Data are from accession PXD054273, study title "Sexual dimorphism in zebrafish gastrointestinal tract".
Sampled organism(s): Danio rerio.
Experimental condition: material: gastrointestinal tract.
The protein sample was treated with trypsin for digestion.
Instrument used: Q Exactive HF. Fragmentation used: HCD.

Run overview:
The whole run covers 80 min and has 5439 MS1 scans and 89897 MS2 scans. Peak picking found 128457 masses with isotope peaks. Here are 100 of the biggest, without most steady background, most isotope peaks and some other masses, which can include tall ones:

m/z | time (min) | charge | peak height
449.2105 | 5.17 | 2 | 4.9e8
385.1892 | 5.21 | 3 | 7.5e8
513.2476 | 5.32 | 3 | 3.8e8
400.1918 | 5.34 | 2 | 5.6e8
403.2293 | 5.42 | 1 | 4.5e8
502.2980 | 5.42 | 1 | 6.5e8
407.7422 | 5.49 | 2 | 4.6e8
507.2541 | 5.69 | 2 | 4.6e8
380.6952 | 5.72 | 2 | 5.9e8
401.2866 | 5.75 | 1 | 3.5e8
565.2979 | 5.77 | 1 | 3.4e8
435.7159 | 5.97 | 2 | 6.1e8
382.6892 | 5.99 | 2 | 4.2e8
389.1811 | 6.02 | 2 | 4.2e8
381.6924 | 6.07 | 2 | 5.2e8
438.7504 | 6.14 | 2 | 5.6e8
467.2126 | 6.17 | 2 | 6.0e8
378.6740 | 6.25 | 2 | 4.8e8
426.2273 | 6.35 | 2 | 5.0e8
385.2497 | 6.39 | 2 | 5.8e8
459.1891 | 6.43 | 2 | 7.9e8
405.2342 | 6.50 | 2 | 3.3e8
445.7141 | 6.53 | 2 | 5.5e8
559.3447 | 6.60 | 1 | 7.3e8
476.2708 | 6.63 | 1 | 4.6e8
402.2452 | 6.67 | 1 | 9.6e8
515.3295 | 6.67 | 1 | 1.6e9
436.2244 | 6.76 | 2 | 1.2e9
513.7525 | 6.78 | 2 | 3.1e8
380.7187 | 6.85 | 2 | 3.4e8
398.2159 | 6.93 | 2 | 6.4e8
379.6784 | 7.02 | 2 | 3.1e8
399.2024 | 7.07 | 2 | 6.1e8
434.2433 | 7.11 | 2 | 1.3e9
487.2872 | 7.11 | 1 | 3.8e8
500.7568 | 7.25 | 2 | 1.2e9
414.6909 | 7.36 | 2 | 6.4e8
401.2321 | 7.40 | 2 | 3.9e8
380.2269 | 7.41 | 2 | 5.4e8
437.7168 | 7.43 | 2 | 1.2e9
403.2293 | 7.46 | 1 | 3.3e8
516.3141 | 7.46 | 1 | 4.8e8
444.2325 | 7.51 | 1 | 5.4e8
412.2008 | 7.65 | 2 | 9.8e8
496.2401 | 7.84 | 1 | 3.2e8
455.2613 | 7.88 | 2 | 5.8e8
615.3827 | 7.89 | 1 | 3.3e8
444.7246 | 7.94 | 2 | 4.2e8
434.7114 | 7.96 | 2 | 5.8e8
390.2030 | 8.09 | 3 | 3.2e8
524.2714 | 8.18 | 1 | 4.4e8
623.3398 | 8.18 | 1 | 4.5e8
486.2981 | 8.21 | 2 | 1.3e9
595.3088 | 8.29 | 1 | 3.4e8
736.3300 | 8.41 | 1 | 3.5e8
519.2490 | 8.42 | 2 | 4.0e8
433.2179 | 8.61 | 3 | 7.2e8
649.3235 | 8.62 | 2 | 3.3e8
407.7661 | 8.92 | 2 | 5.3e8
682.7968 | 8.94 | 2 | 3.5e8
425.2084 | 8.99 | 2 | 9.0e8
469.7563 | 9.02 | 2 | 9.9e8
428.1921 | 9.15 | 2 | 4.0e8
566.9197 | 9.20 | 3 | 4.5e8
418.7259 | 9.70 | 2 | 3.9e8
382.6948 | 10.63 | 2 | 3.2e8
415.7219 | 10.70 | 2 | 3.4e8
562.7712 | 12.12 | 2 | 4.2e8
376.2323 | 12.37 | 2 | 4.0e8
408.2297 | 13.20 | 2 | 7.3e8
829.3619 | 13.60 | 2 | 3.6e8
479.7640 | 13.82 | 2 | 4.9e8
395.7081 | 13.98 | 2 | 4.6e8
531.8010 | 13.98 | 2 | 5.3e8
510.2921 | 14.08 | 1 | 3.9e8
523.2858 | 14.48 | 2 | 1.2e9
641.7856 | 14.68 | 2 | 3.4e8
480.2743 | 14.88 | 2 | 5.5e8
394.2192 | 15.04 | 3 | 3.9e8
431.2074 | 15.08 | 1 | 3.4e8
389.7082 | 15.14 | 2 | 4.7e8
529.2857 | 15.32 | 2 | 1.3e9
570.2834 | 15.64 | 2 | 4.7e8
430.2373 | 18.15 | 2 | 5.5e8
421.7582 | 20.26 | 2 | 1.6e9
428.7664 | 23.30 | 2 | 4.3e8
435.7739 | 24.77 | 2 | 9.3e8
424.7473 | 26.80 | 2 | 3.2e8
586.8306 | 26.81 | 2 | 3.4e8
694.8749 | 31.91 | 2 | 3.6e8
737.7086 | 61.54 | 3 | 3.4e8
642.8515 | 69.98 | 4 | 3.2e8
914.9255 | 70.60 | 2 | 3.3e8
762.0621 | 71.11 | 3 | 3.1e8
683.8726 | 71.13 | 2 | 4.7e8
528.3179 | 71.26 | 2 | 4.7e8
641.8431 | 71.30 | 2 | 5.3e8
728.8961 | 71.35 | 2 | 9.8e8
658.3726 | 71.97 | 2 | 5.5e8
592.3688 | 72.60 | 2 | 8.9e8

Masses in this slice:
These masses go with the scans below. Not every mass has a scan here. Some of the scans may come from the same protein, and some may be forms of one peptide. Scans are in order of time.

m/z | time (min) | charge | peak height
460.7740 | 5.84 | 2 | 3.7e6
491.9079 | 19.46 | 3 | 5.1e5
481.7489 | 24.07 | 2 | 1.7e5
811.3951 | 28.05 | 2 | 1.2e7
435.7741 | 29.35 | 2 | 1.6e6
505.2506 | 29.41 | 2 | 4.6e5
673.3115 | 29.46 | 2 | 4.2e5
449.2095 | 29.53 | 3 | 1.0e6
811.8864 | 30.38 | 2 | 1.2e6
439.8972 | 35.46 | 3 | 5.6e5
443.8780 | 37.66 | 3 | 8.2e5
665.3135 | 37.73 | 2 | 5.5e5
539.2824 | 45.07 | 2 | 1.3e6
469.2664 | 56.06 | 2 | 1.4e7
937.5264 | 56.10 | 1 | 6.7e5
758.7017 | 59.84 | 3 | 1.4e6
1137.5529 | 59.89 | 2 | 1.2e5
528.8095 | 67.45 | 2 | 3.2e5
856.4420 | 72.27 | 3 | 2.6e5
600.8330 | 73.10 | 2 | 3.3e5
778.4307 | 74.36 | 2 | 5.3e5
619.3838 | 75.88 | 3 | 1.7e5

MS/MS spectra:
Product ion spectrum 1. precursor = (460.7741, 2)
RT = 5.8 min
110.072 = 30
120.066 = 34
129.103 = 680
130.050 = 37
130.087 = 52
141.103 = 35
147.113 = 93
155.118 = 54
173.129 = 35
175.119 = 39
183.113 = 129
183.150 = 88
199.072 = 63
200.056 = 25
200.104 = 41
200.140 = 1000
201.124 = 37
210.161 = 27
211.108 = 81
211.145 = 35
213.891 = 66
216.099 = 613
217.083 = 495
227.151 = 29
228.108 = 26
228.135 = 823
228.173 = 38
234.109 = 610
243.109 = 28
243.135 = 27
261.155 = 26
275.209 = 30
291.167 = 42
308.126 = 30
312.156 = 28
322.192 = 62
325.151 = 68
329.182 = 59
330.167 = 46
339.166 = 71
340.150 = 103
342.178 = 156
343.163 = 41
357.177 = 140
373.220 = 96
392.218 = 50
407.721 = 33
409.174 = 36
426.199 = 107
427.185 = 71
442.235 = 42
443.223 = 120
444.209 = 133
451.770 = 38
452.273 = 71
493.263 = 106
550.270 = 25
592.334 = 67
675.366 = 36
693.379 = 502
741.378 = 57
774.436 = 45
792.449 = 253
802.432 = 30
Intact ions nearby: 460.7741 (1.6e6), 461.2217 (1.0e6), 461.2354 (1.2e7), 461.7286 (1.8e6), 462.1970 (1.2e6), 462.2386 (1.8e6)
Rank 1: KISSLTGSK
Posterior probability: 0.70
Alternatives: something unlisted 0.30
Source protein: Prohibitin-2a isoform X1 (phb2a, A0AC58GFD7), if the peptide is right
Annotation: 129.103 -> y1-H2O, 130.087 -> y1-NH3, 147.113 -> y1, 291.167 -> y3, 392.218 -> y4, 451.770 -> precursor-H2O²⁺, 592.334 -> y6, 774.436 -> b8, 792.449 -> y8

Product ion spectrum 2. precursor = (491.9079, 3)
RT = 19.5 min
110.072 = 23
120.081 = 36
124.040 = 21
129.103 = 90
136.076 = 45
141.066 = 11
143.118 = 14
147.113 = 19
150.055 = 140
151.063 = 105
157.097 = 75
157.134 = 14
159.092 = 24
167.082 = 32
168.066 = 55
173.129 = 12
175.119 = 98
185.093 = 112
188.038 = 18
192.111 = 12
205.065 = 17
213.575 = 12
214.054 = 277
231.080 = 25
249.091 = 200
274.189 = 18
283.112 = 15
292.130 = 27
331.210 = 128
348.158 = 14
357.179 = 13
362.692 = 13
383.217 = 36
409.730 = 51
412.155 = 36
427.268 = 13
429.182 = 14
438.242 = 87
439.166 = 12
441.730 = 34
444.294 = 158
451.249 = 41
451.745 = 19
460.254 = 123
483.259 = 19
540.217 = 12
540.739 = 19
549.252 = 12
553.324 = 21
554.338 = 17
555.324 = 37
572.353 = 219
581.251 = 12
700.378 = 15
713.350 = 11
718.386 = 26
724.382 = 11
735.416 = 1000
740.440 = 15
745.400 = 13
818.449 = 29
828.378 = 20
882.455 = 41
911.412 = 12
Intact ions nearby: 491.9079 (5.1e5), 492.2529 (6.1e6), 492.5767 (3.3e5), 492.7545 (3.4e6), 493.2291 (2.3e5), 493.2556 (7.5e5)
Rank 1: KAIWM(ox)DC(cam)GIHAR
Posterior probability: 0.90
Source protein: Carboxypeptidase O (cpo, B8JLQ9)
Annotation: 110.072 -> immonium H, 159.092 -> immonium W, 175.119 -> y1, 192.111 -> y3²⁺, 357.179 -> y6²⁺, 383.217 -> y3, 549.252 -> y9-CH4SO²⁺, 553.324 -> y5, 581.251 -> y9²⁺, 713.350 -> y6, 828.378 -> y7, 911.412 -> y8-CH4SO

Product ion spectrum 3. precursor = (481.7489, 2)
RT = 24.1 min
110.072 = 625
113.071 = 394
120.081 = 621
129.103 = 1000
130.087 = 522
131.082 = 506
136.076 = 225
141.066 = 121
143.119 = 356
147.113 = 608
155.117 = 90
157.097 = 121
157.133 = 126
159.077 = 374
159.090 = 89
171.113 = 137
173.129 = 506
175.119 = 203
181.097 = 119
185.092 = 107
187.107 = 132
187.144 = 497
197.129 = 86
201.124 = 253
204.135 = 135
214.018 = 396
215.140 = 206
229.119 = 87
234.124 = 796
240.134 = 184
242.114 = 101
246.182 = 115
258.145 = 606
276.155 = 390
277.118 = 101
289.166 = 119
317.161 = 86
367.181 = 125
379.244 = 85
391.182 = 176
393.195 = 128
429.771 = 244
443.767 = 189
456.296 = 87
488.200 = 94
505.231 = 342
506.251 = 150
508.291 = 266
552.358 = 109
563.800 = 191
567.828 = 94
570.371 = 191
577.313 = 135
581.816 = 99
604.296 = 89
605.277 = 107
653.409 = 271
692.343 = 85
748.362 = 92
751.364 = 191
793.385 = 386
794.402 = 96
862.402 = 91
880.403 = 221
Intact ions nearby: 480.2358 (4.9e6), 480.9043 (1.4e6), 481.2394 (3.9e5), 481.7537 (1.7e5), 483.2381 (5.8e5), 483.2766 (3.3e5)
Rank 1: none found

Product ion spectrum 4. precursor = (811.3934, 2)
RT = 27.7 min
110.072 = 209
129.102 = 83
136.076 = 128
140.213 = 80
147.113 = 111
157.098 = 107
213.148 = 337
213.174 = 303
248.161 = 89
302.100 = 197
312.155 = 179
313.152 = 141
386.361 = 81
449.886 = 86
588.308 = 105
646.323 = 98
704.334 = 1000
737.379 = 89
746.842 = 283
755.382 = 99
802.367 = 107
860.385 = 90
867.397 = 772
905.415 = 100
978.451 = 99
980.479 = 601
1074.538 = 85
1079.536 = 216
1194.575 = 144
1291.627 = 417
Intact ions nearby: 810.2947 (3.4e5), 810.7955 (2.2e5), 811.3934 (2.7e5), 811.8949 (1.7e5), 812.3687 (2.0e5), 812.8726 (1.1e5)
Rank 1: VGSSPDVLYPNSGSSR
Posterior probability: 0.90
Source protein: Carboxypeptidase O (cpo, B8JLQ9)
Annotation: 129.102 -> a2, 136.076 -> immonium Y, 157.098 -> b2, 312.155 -> int PDV, 313.152 -> b4-H2O, 646.323 -> y12²⁺, 704.334 -> y7, 737.379 -> b8-H2O, 755.382 -> b8, 867.397 -> y8, 980.479 -> y9, 1079.536 -> y10, 1194.575 -> y11, 1291.627 -> y12

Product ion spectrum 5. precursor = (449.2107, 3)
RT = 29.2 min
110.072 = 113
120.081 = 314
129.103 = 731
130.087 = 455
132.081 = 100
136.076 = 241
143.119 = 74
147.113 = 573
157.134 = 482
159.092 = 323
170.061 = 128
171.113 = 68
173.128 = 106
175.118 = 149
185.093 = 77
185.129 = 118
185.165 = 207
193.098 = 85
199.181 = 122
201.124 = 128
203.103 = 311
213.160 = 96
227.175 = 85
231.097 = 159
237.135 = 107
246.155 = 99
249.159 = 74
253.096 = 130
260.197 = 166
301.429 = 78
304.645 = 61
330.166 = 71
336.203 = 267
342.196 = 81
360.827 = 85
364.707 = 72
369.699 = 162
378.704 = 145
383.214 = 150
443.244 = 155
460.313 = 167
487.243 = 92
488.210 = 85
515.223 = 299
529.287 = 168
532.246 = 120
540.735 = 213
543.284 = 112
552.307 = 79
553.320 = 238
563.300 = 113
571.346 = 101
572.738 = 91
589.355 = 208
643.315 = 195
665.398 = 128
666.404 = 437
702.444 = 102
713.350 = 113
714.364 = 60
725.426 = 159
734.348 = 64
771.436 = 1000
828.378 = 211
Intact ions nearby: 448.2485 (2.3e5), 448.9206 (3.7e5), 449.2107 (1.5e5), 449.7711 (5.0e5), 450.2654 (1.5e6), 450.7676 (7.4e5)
Against scan 2, this peptide measures about 128.09 Da lighter. Recurring here: that scan's y1, y3, y5, y6 and y7.
Rank 1: AIWM(ox)DC(cam)GIHAR
Posterior probability: 0.99
Source protein: Carboxypeptidase O (cpo, B8JLQ9)
Annotation: 110.072 -> immonium H, 157.134 -> a2, 159.092 -> immonium W, 175.118 -> y1, 185.129 -> b2, 246.155 -> y2, 383.214 -> y3, 488.210 -> y8²⁺, 553.320 -> y5, 572.738 -> y9-NH3²⁺, 713.350 -> y6, 828.378 -> y7
Another precursor seems to contribute: DRQDKLESLIK/3 at m/z 448.92, with 147.113 -> y1, 260.197 -> y2, 460.313 -> y4, 515.223 -> b4, 589.355 -> y5, 643.315 -> b5

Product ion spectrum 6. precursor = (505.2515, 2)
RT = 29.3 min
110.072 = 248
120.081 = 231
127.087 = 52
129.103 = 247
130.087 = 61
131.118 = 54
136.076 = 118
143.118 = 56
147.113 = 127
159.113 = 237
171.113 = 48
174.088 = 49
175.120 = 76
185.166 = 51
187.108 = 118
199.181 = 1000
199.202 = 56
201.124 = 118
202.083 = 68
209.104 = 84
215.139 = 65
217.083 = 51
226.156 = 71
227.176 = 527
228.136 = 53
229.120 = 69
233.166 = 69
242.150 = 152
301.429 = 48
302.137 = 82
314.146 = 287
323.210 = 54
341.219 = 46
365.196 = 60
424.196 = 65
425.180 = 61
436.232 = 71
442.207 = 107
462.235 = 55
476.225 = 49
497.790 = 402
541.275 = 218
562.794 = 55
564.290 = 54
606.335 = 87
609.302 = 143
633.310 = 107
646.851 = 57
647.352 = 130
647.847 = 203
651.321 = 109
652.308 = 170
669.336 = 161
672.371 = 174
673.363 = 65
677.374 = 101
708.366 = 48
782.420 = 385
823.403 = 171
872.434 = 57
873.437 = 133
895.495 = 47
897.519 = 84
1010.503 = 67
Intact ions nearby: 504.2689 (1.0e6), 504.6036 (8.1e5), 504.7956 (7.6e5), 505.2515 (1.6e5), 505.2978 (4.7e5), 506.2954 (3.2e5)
Rank 1: SVDVFGETR
Posterior probability: 0.80
Alternatives: something unlisted 0.20
Source protein: Homogentisate 1,2-dioxygenase (hgd, Q6P2V4), if the peptide is right
Annotation: 120.081 -> immonium F, 159.113 -> a2, 175.120 -> y1, 187.108 -> b2, 302.137 -> b3, 462.235 -> y4, 609.302 -> y5, 708.366 -> y6, 823.403 -> y7

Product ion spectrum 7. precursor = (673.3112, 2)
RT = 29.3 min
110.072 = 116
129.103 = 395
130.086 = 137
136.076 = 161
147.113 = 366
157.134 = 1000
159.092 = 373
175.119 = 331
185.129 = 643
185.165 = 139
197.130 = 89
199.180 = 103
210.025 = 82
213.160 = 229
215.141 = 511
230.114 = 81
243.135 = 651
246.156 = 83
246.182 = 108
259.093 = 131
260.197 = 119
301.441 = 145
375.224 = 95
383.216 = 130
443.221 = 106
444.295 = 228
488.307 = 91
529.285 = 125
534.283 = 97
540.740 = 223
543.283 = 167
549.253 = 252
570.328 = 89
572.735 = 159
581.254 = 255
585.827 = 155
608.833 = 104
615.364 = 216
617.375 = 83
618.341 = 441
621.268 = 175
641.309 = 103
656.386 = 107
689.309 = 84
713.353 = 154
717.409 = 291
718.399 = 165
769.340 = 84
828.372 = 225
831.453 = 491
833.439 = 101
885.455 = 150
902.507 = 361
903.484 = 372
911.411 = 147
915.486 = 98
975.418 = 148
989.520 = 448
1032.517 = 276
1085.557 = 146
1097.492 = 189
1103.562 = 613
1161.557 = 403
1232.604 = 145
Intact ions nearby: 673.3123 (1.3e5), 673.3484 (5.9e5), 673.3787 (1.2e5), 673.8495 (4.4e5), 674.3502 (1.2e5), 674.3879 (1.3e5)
Same neutral mass as scan 5, at another charge and at about the same time. Recurring here: scan 5's b2, y1, y2, y3, y6 and y7.
Rank 1: AIWM(ox)DC(cam)GIHAR
Posterior probability: 0.99
Source protein: Carboxypeptidase O (cpo, B8JLQ9)
Annotation: 110.072 -> immonium H, 157.134 -> a2, 159.092 -> immonium W, 175.119 -> y1, 185.129 -> b2, 246.156 -> y2, 383.216 -> y3, 549.253 -> y9-CH4SO²⁺, 572.735 -> y9-NH3²⁺, 581.254 -> y9²⁺, 641.309 -> precursor-CH4SO²⁺, 713.353 -> y6, 828.372 -> y7, 975.418 -> y8, 1097.492 -> y9-CH4SO

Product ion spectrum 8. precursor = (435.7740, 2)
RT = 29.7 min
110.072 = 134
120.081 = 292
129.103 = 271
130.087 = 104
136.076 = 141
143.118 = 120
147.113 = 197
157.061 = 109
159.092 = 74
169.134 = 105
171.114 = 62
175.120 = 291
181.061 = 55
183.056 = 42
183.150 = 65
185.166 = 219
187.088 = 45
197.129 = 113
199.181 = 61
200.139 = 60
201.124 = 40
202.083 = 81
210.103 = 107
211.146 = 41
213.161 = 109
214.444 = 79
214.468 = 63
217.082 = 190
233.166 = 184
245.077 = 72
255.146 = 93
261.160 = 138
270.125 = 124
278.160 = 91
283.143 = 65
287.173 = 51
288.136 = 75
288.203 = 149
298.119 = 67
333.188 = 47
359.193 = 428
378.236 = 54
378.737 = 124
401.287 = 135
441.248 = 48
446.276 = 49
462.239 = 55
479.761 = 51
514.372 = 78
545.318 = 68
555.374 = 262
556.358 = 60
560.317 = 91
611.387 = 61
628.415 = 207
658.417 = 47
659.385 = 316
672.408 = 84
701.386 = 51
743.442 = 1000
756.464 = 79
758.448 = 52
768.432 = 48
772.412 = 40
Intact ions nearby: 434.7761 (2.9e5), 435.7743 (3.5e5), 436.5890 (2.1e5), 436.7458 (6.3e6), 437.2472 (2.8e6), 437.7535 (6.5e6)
Rank 1: no reliable match

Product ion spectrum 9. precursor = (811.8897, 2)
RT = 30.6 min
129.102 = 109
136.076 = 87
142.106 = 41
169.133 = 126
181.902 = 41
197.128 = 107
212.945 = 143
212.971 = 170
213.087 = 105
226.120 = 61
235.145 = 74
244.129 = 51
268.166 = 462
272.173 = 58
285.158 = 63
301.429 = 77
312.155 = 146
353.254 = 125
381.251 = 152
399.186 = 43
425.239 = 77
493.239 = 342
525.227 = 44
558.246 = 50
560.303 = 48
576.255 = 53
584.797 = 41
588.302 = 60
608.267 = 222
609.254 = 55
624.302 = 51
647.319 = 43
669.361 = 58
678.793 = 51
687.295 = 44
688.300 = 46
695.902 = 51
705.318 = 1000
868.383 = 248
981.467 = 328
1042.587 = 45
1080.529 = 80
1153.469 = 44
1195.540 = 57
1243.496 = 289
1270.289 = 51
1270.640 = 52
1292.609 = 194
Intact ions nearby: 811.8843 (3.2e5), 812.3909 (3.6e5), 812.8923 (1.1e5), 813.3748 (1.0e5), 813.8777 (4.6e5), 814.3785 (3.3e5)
Against scan 4, the neutral mass is about 0.99 Da heavier. Moved by the same mass: scan 4's y7 to 705.318, y8 to 868.383, y9 to 981.467, y10 to 1080.529, y12 to 1292.609.
Rank 1: VGSSPDVLYPN(deam)SGSSR
Posterior probability: 0.98
Source protein: Carboxypeptidase O (cpo, B8JLQ9)
Annotation: 129.102 -> a2, 136.076 -> immonium Y, 213.087 -> int PD, 226.120 -> b3-H2O, 244.129 -> b3, 312.155 -> int PDV, 399.186 -> int SPDV, 425.239 -> int PDVL, 493.239 -> y5, 525.227 -> b6-H2O, 588.302 -> int PDVLY, 608.267 -> y6, 624.302 -> b7-H2O, 687.295 -> y7-H2O, 688.300 -> y7-NH3, 705.318 -> y7, 868.383 -> y8, 981.467 -> y9, 1080.529 -> y10, 1195.540 -> y11, 1292.609 -> y12

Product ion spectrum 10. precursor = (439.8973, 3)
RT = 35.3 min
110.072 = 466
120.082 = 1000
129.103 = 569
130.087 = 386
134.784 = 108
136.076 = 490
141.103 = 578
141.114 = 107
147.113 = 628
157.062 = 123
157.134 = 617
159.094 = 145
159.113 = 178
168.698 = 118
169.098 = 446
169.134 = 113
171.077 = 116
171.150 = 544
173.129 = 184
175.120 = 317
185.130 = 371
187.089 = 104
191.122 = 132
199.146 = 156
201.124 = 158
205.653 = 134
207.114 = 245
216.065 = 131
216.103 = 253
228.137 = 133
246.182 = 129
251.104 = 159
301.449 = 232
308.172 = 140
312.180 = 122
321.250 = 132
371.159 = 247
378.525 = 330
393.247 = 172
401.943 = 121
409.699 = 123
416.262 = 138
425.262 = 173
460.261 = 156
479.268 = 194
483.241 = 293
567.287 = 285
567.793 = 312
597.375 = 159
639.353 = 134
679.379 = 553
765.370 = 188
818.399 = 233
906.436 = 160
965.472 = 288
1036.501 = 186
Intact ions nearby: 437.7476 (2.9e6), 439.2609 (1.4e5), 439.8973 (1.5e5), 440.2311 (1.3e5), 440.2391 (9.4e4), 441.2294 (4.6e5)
Rank 1: IAPAFC(cam)QHFVK
Posterior probability: 0.99
Source protein: Carboxypeptidase O (cpo, B8JLQ9)
Annotation: 110.072 -> immonium H, 120.082 -> immonium F, 129.103 -> y1-H2O, 130.087 -> y1-NH3, 147.113 -> y1, 157.134 -> a2, 185.130 -> b2, 246.182 -> y2, 378.525 -> y9³⁺, 393.247 -> y3, 409.699 -> y6²⁺, 483.241 -> y7²⁺, 567.287 -> y9²⁺, 567.793 -> y9²⁺+i, 818.399 -> y6, 965.472 -> y7, 1036.501 -> y8

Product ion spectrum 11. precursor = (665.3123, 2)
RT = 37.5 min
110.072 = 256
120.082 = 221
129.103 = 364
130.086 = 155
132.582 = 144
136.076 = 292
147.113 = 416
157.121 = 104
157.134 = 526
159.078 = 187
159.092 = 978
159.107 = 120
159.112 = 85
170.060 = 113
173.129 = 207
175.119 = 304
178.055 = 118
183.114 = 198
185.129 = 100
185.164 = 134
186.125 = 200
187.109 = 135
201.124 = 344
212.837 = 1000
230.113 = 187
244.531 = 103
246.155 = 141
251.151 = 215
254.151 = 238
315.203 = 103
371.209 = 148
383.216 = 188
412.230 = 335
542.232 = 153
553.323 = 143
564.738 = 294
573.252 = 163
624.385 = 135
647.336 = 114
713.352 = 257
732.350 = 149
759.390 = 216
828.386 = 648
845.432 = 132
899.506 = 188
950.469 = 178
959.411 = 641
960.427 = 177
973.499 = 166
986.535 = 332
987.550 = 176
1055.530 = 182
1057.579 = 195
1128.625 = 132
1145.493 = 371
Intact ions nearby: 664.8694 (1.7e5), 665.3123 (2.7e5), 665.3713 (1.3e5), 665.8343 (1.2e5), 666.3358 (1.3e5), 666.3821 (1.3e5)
Against scan 7, this peptide measures about 16.00 Da lighter. Recurring here: that scan's b2, y1, y2, y3, y6 and y7. Moved by the same mass, divided by the ion's charge: that scan's y8 to 959.411, y9²⁺ to 573.252.
Rank 1: AIWMDC(cam)GIHAR
Posterior probability: 0.99
Source protein: Carboxypeptidase O (cpo, B8JLQ9)
Annotation: 110.072 -> immonium H, 157.134 -> a2, 159.092 -> immonium W, 175.119 -> y1, 185.129 -> b2, 246.155 -> y2, 371.209 -> b3, 383.216 -> y3, 553.323 -> y5, 564.738 -> y9-NH3²⁺, 573.252 -> y9²⁺, 713.352 -> y6, 828.386 -> y7, 959.411 -> y8, 1145.493 -> y9

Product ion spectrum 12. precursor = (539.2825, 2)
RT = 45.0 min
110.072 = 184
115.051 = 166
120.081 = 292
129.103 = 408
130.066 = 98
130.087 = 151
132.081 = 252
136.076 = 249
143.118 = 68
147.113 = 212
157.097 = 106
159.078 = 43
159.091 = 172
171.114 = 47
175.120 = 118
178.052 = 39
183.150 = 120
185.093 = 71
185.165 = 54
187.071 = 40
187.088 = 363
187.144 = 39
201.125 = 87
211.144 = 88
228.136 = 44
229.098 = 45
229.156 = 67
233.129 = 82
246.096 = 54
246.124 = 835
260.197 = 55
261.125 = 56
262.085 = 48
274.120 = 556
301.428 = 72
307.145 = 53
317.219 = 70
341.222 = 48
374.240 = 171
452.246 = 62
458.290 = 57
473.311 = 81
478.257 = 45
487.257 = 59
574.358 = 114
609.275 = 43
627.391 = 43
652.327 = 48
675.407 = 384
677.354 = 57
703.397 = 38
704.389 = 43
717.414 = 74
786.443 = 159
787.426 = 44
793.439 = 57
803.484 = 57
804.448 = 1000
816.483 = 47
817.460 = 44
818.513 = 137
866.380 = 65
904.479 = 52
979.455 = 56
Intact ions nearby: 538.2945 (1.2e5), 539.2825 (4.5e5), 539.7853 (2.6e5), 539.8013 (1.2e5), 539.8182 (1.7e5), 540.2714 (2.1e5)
Rank 1: SWETTVGGLK
Posterior probability: 0.99
Source protein: ER membrane protein complex subunit 1 (emc1, A0A8M9PDY1)
Annotation: 115.051 -> int GG, 129.103 -> y1-H2O, 130.087 -> y1-NH3, 143.118 -> int GL-CO, 147.113 -> y1, 157.097 -> int VG, 159.091 -> immonium W, 171.114 -> int GL, 201.125 -> int TV, 228.136 -> int GGL, 246.124 -> a2, 260.197 -> y2, 274.120 -> b2, 317.219 -> y3, 374.240 -> y4, 473.311 -> y5, 487.257 -> y9-NH3²⁺, 574.358 -> y6, 675.407 -> y7, 786.443 -> y8-H2O, 787.426 -> y8-NH3, 804.448 -> y8

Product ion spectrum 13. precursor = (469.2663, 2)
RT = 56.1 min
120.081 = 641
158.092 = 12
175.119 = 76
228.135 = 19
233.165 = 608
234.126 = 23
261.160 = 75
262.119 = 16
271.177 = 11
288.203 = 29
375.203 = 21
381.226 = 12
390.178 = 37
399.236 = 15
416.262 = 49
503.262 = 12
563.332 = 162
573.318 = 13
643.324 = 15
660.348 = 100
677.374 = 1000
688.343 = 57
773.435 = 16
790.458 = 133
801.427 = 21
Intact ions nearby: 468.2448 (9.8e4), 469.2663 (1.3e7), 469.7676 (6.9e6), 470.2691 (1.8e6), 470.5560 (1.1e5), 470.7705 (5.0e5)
Rank 1: FINFQLR
Posterior probability: 0.95
Source protein: Translocating chain-associated membrane protein (tram1, Q6P4U7)
Annotation: 120.081 -> immonium F, 158.092 -> y1-NH3, 175.119 -> y1, 228.135 -> int IN, 233.165 -> a2, 234.126 -> int NF-CO, 261.160 -> b2, 262.119 -> int NF, 271.177 -> y2-NH3, 288.203 -> y2, 375.203 -> b3, 390.178 -> int NFQ, 399.236 -> y3-NH3, 416.262 -> y3, 503.262 -> int INFQ, 563.332 -> y4, 660.348 -> y5-NH3, 677.374 -> y5, 773.435 -> y6-NH3, 790.458 -> y6

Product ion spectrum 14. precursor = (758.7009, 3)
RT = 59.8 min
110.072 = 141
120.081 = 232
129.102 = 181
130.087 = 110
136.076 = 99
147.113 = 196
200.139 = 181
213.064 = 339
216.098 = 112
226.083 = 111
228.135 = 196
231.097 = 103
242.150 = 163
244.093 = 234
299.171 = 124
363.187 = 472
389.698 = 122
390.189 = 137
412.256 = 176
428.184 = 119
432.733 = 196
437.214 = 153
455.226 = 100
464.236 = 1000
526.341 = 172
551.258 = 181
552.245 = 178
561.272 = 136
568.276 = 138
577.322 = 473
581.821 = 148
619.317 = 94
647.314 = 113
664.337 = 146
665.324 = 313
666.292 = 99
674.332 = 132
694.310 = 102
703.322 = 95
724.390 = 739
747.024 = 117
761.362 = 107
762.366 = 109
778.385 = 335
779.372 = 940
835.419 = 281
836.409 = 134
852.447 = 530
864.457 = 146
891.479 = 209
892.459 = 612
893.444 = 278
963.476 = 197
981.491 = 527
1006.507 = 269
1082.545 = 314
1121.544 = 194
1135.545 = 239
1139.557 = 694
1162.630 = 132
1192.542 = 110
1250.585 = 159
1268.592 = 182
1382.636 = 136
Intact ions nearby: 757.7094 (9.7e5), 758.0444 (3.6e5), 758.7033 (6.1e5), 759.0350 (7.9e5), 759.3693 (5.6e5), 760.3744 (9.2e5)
Rank 1: LGEHNIDINEGTEQFITSEK
Posterior probability: 0.75
Alternatives: something unlisted 0.25
Annotation: 110.072 -> immonium H, 120.081 -> immonium F, 129.102 -> y1-H2O, 130.087 -> y1-NH3, 147.113 -> y1, 200.139 -> int NI-CO, 216.098 -> int NE-CO, 226.083 -> int NE-H2O, 228.135 -> int NI, 231.097 -> int TE, 244.093 -> int NE, 363.187 -> y3, 390.189 -> b7²⁺, 437.214 -> b4, 464.236 -> y4, 551.258 -> b5, 561.272 -> y10-H2O²⁺, 568.276 -> b10²⁺, 577.322 -> y5, 647.314 -> b12²⁺, 664.337 -> b6, 703.322 -> b13-NH3²⁺, 724.390 -> y6, 761.362 -> b7-H2O, 779.372 -> b7, 835.419 -> y7-NH3, 852.447 -> y7, 864.457 -> a8, 892.459 -> b8, 963.476 -> y8-H2O, 981.491 -> y8, 1006.507 -> b9, 1082.545 -> y9, 1121.544 -> y10-H2O, 1135.545 -> b10, 1139.557 -> y10, 1192.542 -> b11, 1250.585 -> y11-H2O, 1268.592 -> y11, 1382.636 -> y12

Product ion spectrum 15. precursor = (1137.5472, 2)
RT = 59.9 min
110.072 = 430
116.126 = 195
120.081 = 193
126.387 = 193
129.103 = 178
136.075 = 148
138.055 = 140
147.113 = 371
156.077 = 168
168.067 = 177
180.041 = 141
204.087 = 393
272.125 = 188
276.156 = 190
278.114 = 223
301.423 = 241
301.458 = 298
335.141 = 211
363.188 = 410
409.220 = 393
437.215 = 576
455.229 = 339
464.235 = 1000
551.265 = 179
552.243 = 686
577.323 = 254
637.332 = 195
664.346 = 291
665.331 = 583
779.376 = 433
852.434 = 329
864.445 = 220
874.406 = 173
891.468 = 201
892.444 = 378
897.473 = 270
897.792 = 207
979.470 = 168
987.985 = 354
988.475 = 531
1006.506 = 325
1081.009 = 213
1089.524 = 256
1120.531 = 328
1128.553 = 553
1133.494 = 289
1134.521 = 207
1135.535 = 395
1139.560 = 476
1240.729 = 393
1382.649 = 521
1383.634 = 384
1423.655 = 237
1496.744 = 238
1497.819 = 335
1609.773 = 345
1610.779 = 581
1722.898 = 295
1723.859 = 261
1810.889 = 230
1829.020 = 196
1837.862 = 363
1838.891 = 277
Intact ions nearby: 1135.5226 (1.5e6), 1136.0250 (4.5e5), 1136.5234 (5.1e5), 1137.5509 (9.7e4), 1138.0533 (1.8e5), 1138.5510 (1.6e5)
Rank 1: LGEHNIDINEGTEQFITSEK
Posterior probability: 0.75
Alternatives: something unlisted 0.25
Annotation: 110.072 -> immonium H, 120.081 -> immonium F, 129.103 -> y1-H2O, 147.113 -> y1, 276.156 -> y2, 363.188 -> y3, 409.220 -> a4, 437.215 -> b4, 464.235 -> y4, 551.265 -> b5, 577.323 -> y5, 664.346 -> b6, 779.376 -> b7, 852.434 -> y7, 892.444 -> b8, 979.470 -> y17-NH3²⁺, 987.985 -> y17²⁺, 988.475 -> b9-H2O, 1006.506 -> b9, 1081.009 -> y19²⁺, 1128.553 -> precursor-H2O²⁺, 1135.535 -> b10, 1139.560 -> y10, 1382.649 -> y12, 1610.779 -> y14, 1723.859 -> y15, 1810.889 -> b16, 1837.862 -> y16

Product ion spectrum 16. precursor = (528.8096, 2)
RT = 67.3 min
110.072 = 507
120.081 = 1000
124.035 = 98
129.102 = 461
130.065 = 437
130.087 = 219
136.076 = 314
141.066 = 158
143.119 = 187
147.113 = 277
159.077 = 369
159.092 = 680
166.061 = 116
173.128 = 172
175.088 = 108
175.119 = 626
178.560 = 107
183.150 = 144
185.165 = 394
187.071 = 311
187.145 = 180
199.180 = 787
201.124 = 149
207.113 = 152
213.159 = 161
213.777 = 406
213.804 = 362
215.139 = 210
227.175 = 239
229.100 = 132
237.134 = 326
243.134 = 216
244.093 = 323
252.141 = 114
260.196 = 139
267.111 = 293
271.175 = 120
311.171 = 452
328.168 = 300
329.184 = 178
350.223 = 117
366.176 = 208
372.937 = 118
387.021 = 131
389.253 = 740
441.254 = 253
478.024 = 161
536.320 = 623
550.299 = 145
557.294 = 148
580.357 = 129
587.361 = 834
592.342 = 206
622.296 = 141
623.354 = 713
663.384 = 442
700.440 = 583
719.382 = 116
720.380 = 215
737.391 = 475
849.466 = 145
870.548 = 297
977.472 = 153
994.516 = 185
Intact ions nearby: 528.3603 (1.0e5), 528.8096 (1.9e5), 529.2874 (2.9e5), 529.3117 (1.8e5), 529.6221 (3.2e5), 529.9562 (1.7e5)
Rank 1: ADGLLPMVLK
Posterior probability: 0.99
Source protein: ER membrane protein complex subunit 1 (emc1, A0A8M9PDY1)
Annotation: 129.102 -> y1-H2O, 130.087 -> y1-NH3, 147.113 -> y1, 159.077 -> a2, 187.071 -> b2, 244.093 -> b3, 260.196 -> y2, 587.361 -> y5, 700.440 -> y6, 870.548 -> y8
Another precursor seems to contribute: IIVHEAWNSFTIR/3 at m/z 529.29, with 175.119 -> y1, 227.175 -> b2, 389.253 -> y3, 536.320 -> y4, 592.342 -> b5, 623.354 -> y5, 663.384 -> b6, 737.391 -> y6, 849.466 -> b7, 994.516 -> y8

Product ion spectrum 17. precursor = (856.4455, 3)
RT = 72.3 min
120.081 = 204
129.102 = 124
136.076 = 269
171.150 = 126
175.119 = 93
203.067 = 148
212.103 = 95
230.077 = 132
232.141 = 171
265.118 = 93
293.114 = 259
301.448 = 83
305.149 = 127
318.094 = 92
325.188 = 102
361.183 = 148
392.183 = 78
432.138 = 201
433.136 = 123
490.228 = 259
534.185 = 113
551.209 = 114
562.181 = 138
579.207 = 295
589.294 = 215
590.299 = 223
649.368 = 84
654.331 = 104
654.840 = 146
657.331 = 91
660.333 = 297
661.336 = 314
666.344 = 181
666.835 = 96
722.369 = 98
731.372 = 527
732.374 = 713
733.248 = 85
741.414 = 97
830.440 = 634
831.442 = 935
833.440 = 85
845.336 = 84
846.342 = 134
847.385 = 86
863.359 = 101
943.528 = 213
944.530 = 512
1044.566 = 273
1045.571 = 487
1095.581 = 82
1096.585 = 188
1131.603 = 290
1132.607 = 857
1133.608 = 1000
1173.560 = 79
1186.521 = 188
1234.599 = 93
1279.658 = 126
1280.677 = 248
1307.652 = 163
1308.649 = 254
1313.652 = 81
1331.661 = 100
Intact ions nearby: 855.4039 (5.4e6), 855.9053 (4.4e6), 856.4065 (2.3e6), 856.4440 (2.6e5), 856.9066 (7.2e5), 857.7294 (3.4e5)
Rank 1: no reliable match

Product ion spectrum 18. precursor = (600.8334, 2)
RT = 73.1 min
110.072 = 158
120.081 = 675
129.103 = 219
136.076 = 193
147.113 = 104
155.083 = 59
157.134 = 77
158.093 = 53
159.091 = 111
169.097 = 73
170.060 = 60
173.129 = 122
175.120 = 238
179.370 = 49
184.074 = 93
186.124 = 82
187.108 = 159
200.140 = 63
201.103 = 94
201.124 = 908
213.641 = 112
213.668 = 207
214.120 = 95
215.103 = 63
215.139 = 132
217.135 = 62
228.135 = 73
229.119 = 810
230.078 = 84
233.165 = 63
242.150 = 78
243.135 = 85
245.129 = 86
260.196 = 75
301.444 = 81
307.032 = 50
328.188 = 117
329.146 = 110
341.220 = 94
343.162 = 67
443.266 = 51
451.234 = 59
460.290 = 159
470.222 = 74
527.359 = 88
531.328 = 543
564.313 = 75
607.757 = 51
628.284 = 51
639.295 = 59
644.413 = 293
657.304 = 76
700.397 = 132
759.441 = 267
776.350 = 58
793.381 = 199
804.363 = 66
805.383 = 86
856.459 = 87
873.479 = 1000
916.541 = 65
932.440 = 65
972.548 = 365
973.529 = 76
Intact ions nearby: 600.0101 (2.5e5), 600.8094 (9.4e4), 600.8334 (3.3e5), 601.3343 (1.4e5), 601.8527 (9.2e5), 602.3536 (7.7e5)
Rank 1: DLVNDIATALR
Posterior probability: 0.99
Source protein: Alpha-L-fucosidase (fuca2, Q68EI7)
Annotation: 158.093 -> y1-NH3, 175.120 -> y1, 186.124 -> int VN-CO, 201.124 -> a2, 214.120 -> int VN, 229.119 -> b2, 230.078 -> int ND, 328.188 -> b3, 329.146 -> int VND, 343.162 -> int NDI, 443.266 -> y4-NH3, 460.290 -> y4, 531.328 -> y5, 644.413 -> y6, 759.441 -> y7, 856.459 -> y8-NH3, 873.479 -> y8, 972.548 -> y9

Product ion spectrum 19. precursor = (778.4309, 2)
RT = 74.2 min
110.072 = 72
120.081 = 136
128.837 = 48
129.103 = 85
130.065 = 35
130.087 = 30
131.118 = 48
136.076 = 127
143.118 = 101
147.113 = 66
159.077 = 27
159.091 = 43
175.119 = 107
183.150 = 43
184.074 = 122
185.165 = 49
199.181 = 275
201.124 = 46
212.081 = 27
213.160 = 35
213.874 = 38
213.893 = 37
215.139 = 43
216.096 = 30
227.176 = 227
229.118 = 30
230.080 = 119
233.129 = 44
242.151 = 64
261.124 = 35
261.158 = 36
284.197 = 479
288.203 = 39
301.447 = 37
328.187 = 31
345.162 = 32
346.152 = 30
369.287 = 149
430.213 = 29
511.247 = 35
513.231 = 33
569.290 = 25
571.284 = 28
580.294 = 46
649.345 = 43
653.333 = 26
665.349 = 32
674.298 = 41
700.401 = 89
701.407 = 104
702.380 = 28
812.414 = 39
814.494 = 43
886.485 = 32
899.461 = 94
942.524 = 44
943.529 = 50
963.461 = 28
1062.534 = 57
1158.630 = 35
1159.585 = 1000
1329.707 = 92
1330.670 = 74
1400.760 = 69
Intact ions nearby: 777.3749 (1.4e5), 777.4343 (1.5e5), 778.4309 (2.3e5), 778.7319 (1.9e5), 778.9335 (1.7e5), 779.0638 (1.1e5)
Rank 1: LIGIPYSFTFELR
Posterior probability: 0.99
Source protein: Carboxypeptidase O (cpo, B8JLQ9)
Annotation: 120.081 -> immonium F, 136.076 -> immonium Y, 175.119 -> y1, 199.181 -> a2, 227.176 -> b2, 233.129 -> int PY-CO, 261.124 -> int PY, 284.197 -> b3, 288.203 -> y2, 571.284 -> y9-H2O²⁺, 580.294 -> y9²⁺, 665.349 -> y5, 812.414 -> y6, 899.461 -> y7, 1062.534 -> y8, 1159.585 -> y9, 1329.707 -> y11

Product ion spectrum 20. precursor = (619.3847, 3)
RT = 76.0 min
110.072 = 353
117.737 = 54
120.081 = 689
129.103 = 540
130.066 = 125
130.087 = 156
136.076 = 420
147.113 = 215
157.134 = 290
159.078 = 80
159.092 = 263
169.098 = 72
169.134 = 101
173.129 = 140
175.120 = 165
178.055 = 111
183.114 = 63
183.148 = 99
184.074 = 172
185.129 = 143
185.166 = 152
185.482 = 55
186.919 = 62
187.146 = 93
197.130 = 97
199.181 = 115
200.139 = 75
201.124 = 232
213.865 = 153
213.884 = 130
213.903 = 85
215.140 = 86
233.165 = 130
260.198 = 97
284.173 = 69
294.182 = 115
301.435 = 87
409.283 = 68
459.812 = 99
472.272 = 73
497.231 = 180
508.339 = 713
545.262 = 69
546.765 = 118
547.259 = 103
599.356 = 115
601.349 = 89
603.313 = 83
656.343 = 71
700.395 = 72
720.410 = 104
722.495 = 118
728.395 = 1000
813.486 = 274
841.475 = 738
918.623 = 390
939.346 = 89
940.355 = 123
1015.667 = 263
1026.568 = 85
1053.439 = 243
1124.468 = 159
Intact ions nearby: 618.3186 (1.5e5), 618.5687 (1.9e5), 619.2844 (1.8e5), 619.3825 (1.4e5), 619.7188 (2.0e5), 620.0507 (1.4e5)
Rank 1: RVTLEELPPVLVLHLK
Posterior probability: 0.90
Source protein: Ubiquitin carboxyl-terminal hydrolase (usp10, A0A0R4IVE2)
Annotation: 110.072 -> immonium H, 129.103 -> y1-H2O, 130.087 -> y1-NH3, 147.113 -> y1, 260.198 -> y2, 294.182 -> int PPV, 409.283 -> int PVLV, 459.812 -> y8²⁺, 508.339 -> y9²⁺, 599.356 -> b5, 722.495 -> y6, 728.395 -> b6, 813.486 -> a7, 841.475 -> b7, 918.623 -> y8, 1015.667 -> y9

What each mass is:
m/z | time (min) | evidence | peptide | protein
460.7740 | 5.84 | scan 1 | KISSLTGSK (uncertain) | phb2a, if the peptide is right
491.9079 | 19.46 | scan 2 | KAIWM(ox)DC(cam)GIHAR | cpo
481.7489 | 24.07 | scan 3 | unlabelled | -
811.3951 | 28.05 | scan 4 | VGSSPDVLYPNSGSSR | cpo
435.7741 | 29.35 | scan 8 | unlabelled | -
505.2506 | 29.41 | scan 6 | SVDVFGETR (uncertain) | hgd, if the peptide is right
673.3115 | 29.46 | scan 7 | AIWM(ox)DC(cam)GIHAR | cpo
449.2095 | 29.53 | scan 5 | AIWM(ox)DC(cam)GIHAR | cpo
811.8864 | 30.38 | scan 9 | VGSSPDVLYPN(deam)SGSSR | cpo
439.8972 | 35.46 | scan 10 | IAPAFC(cam)QHFVK | cpo
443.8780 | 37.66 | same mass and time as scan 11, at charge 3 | AIWMDC(cam)GIHAR | cpo
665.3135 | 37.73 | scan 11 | AIWMDC(cam)GIHAR | cpo
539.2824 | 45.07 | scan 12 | SWETTVGGLK | emc1
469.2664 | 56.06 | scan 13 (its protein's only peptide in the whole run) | FINFQLR | tram1 (rests on one peptide)
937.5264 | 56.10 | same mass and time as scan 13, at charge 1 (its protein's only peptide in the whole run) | FINFQLR | tram1 (rests on one peptide)
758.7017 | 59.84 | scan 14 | LGEHNIDINEGTEQFITSEK (uncertain) | -
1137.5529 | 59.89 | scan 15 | LGEHNIDINEGTEQFITSEK (uncertain) | -
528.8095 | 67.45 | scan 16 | ADGLLPMVLK | emc1
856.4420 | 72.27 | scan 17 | unlabelled | -
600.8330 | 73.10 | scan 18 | DLVNDIATALR | fuca2
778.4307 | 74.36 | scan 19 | LIGIPYSFTFELR | cpo
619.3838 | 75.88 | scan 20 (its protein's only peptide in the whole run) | RVTLEELPPVLVLHLK | usp10 (rests on one peptide)

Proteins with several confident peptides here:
- Scans 2, 4, 5, 7, 9, 10, 11 and 19: 5 peptides of Carboxypeptidase O (cpo, B8JLQ9). These scans cover residues 84-95, 98-108, 268-283 and 288-300 of its 363 residues.
- Scans 12 and 16: 2 peptides of ER membrane protein complex subunit 1 (emc1, A0A8M9PDY1). These scans cover residues 109-118 and 448-457 of its 964 residues.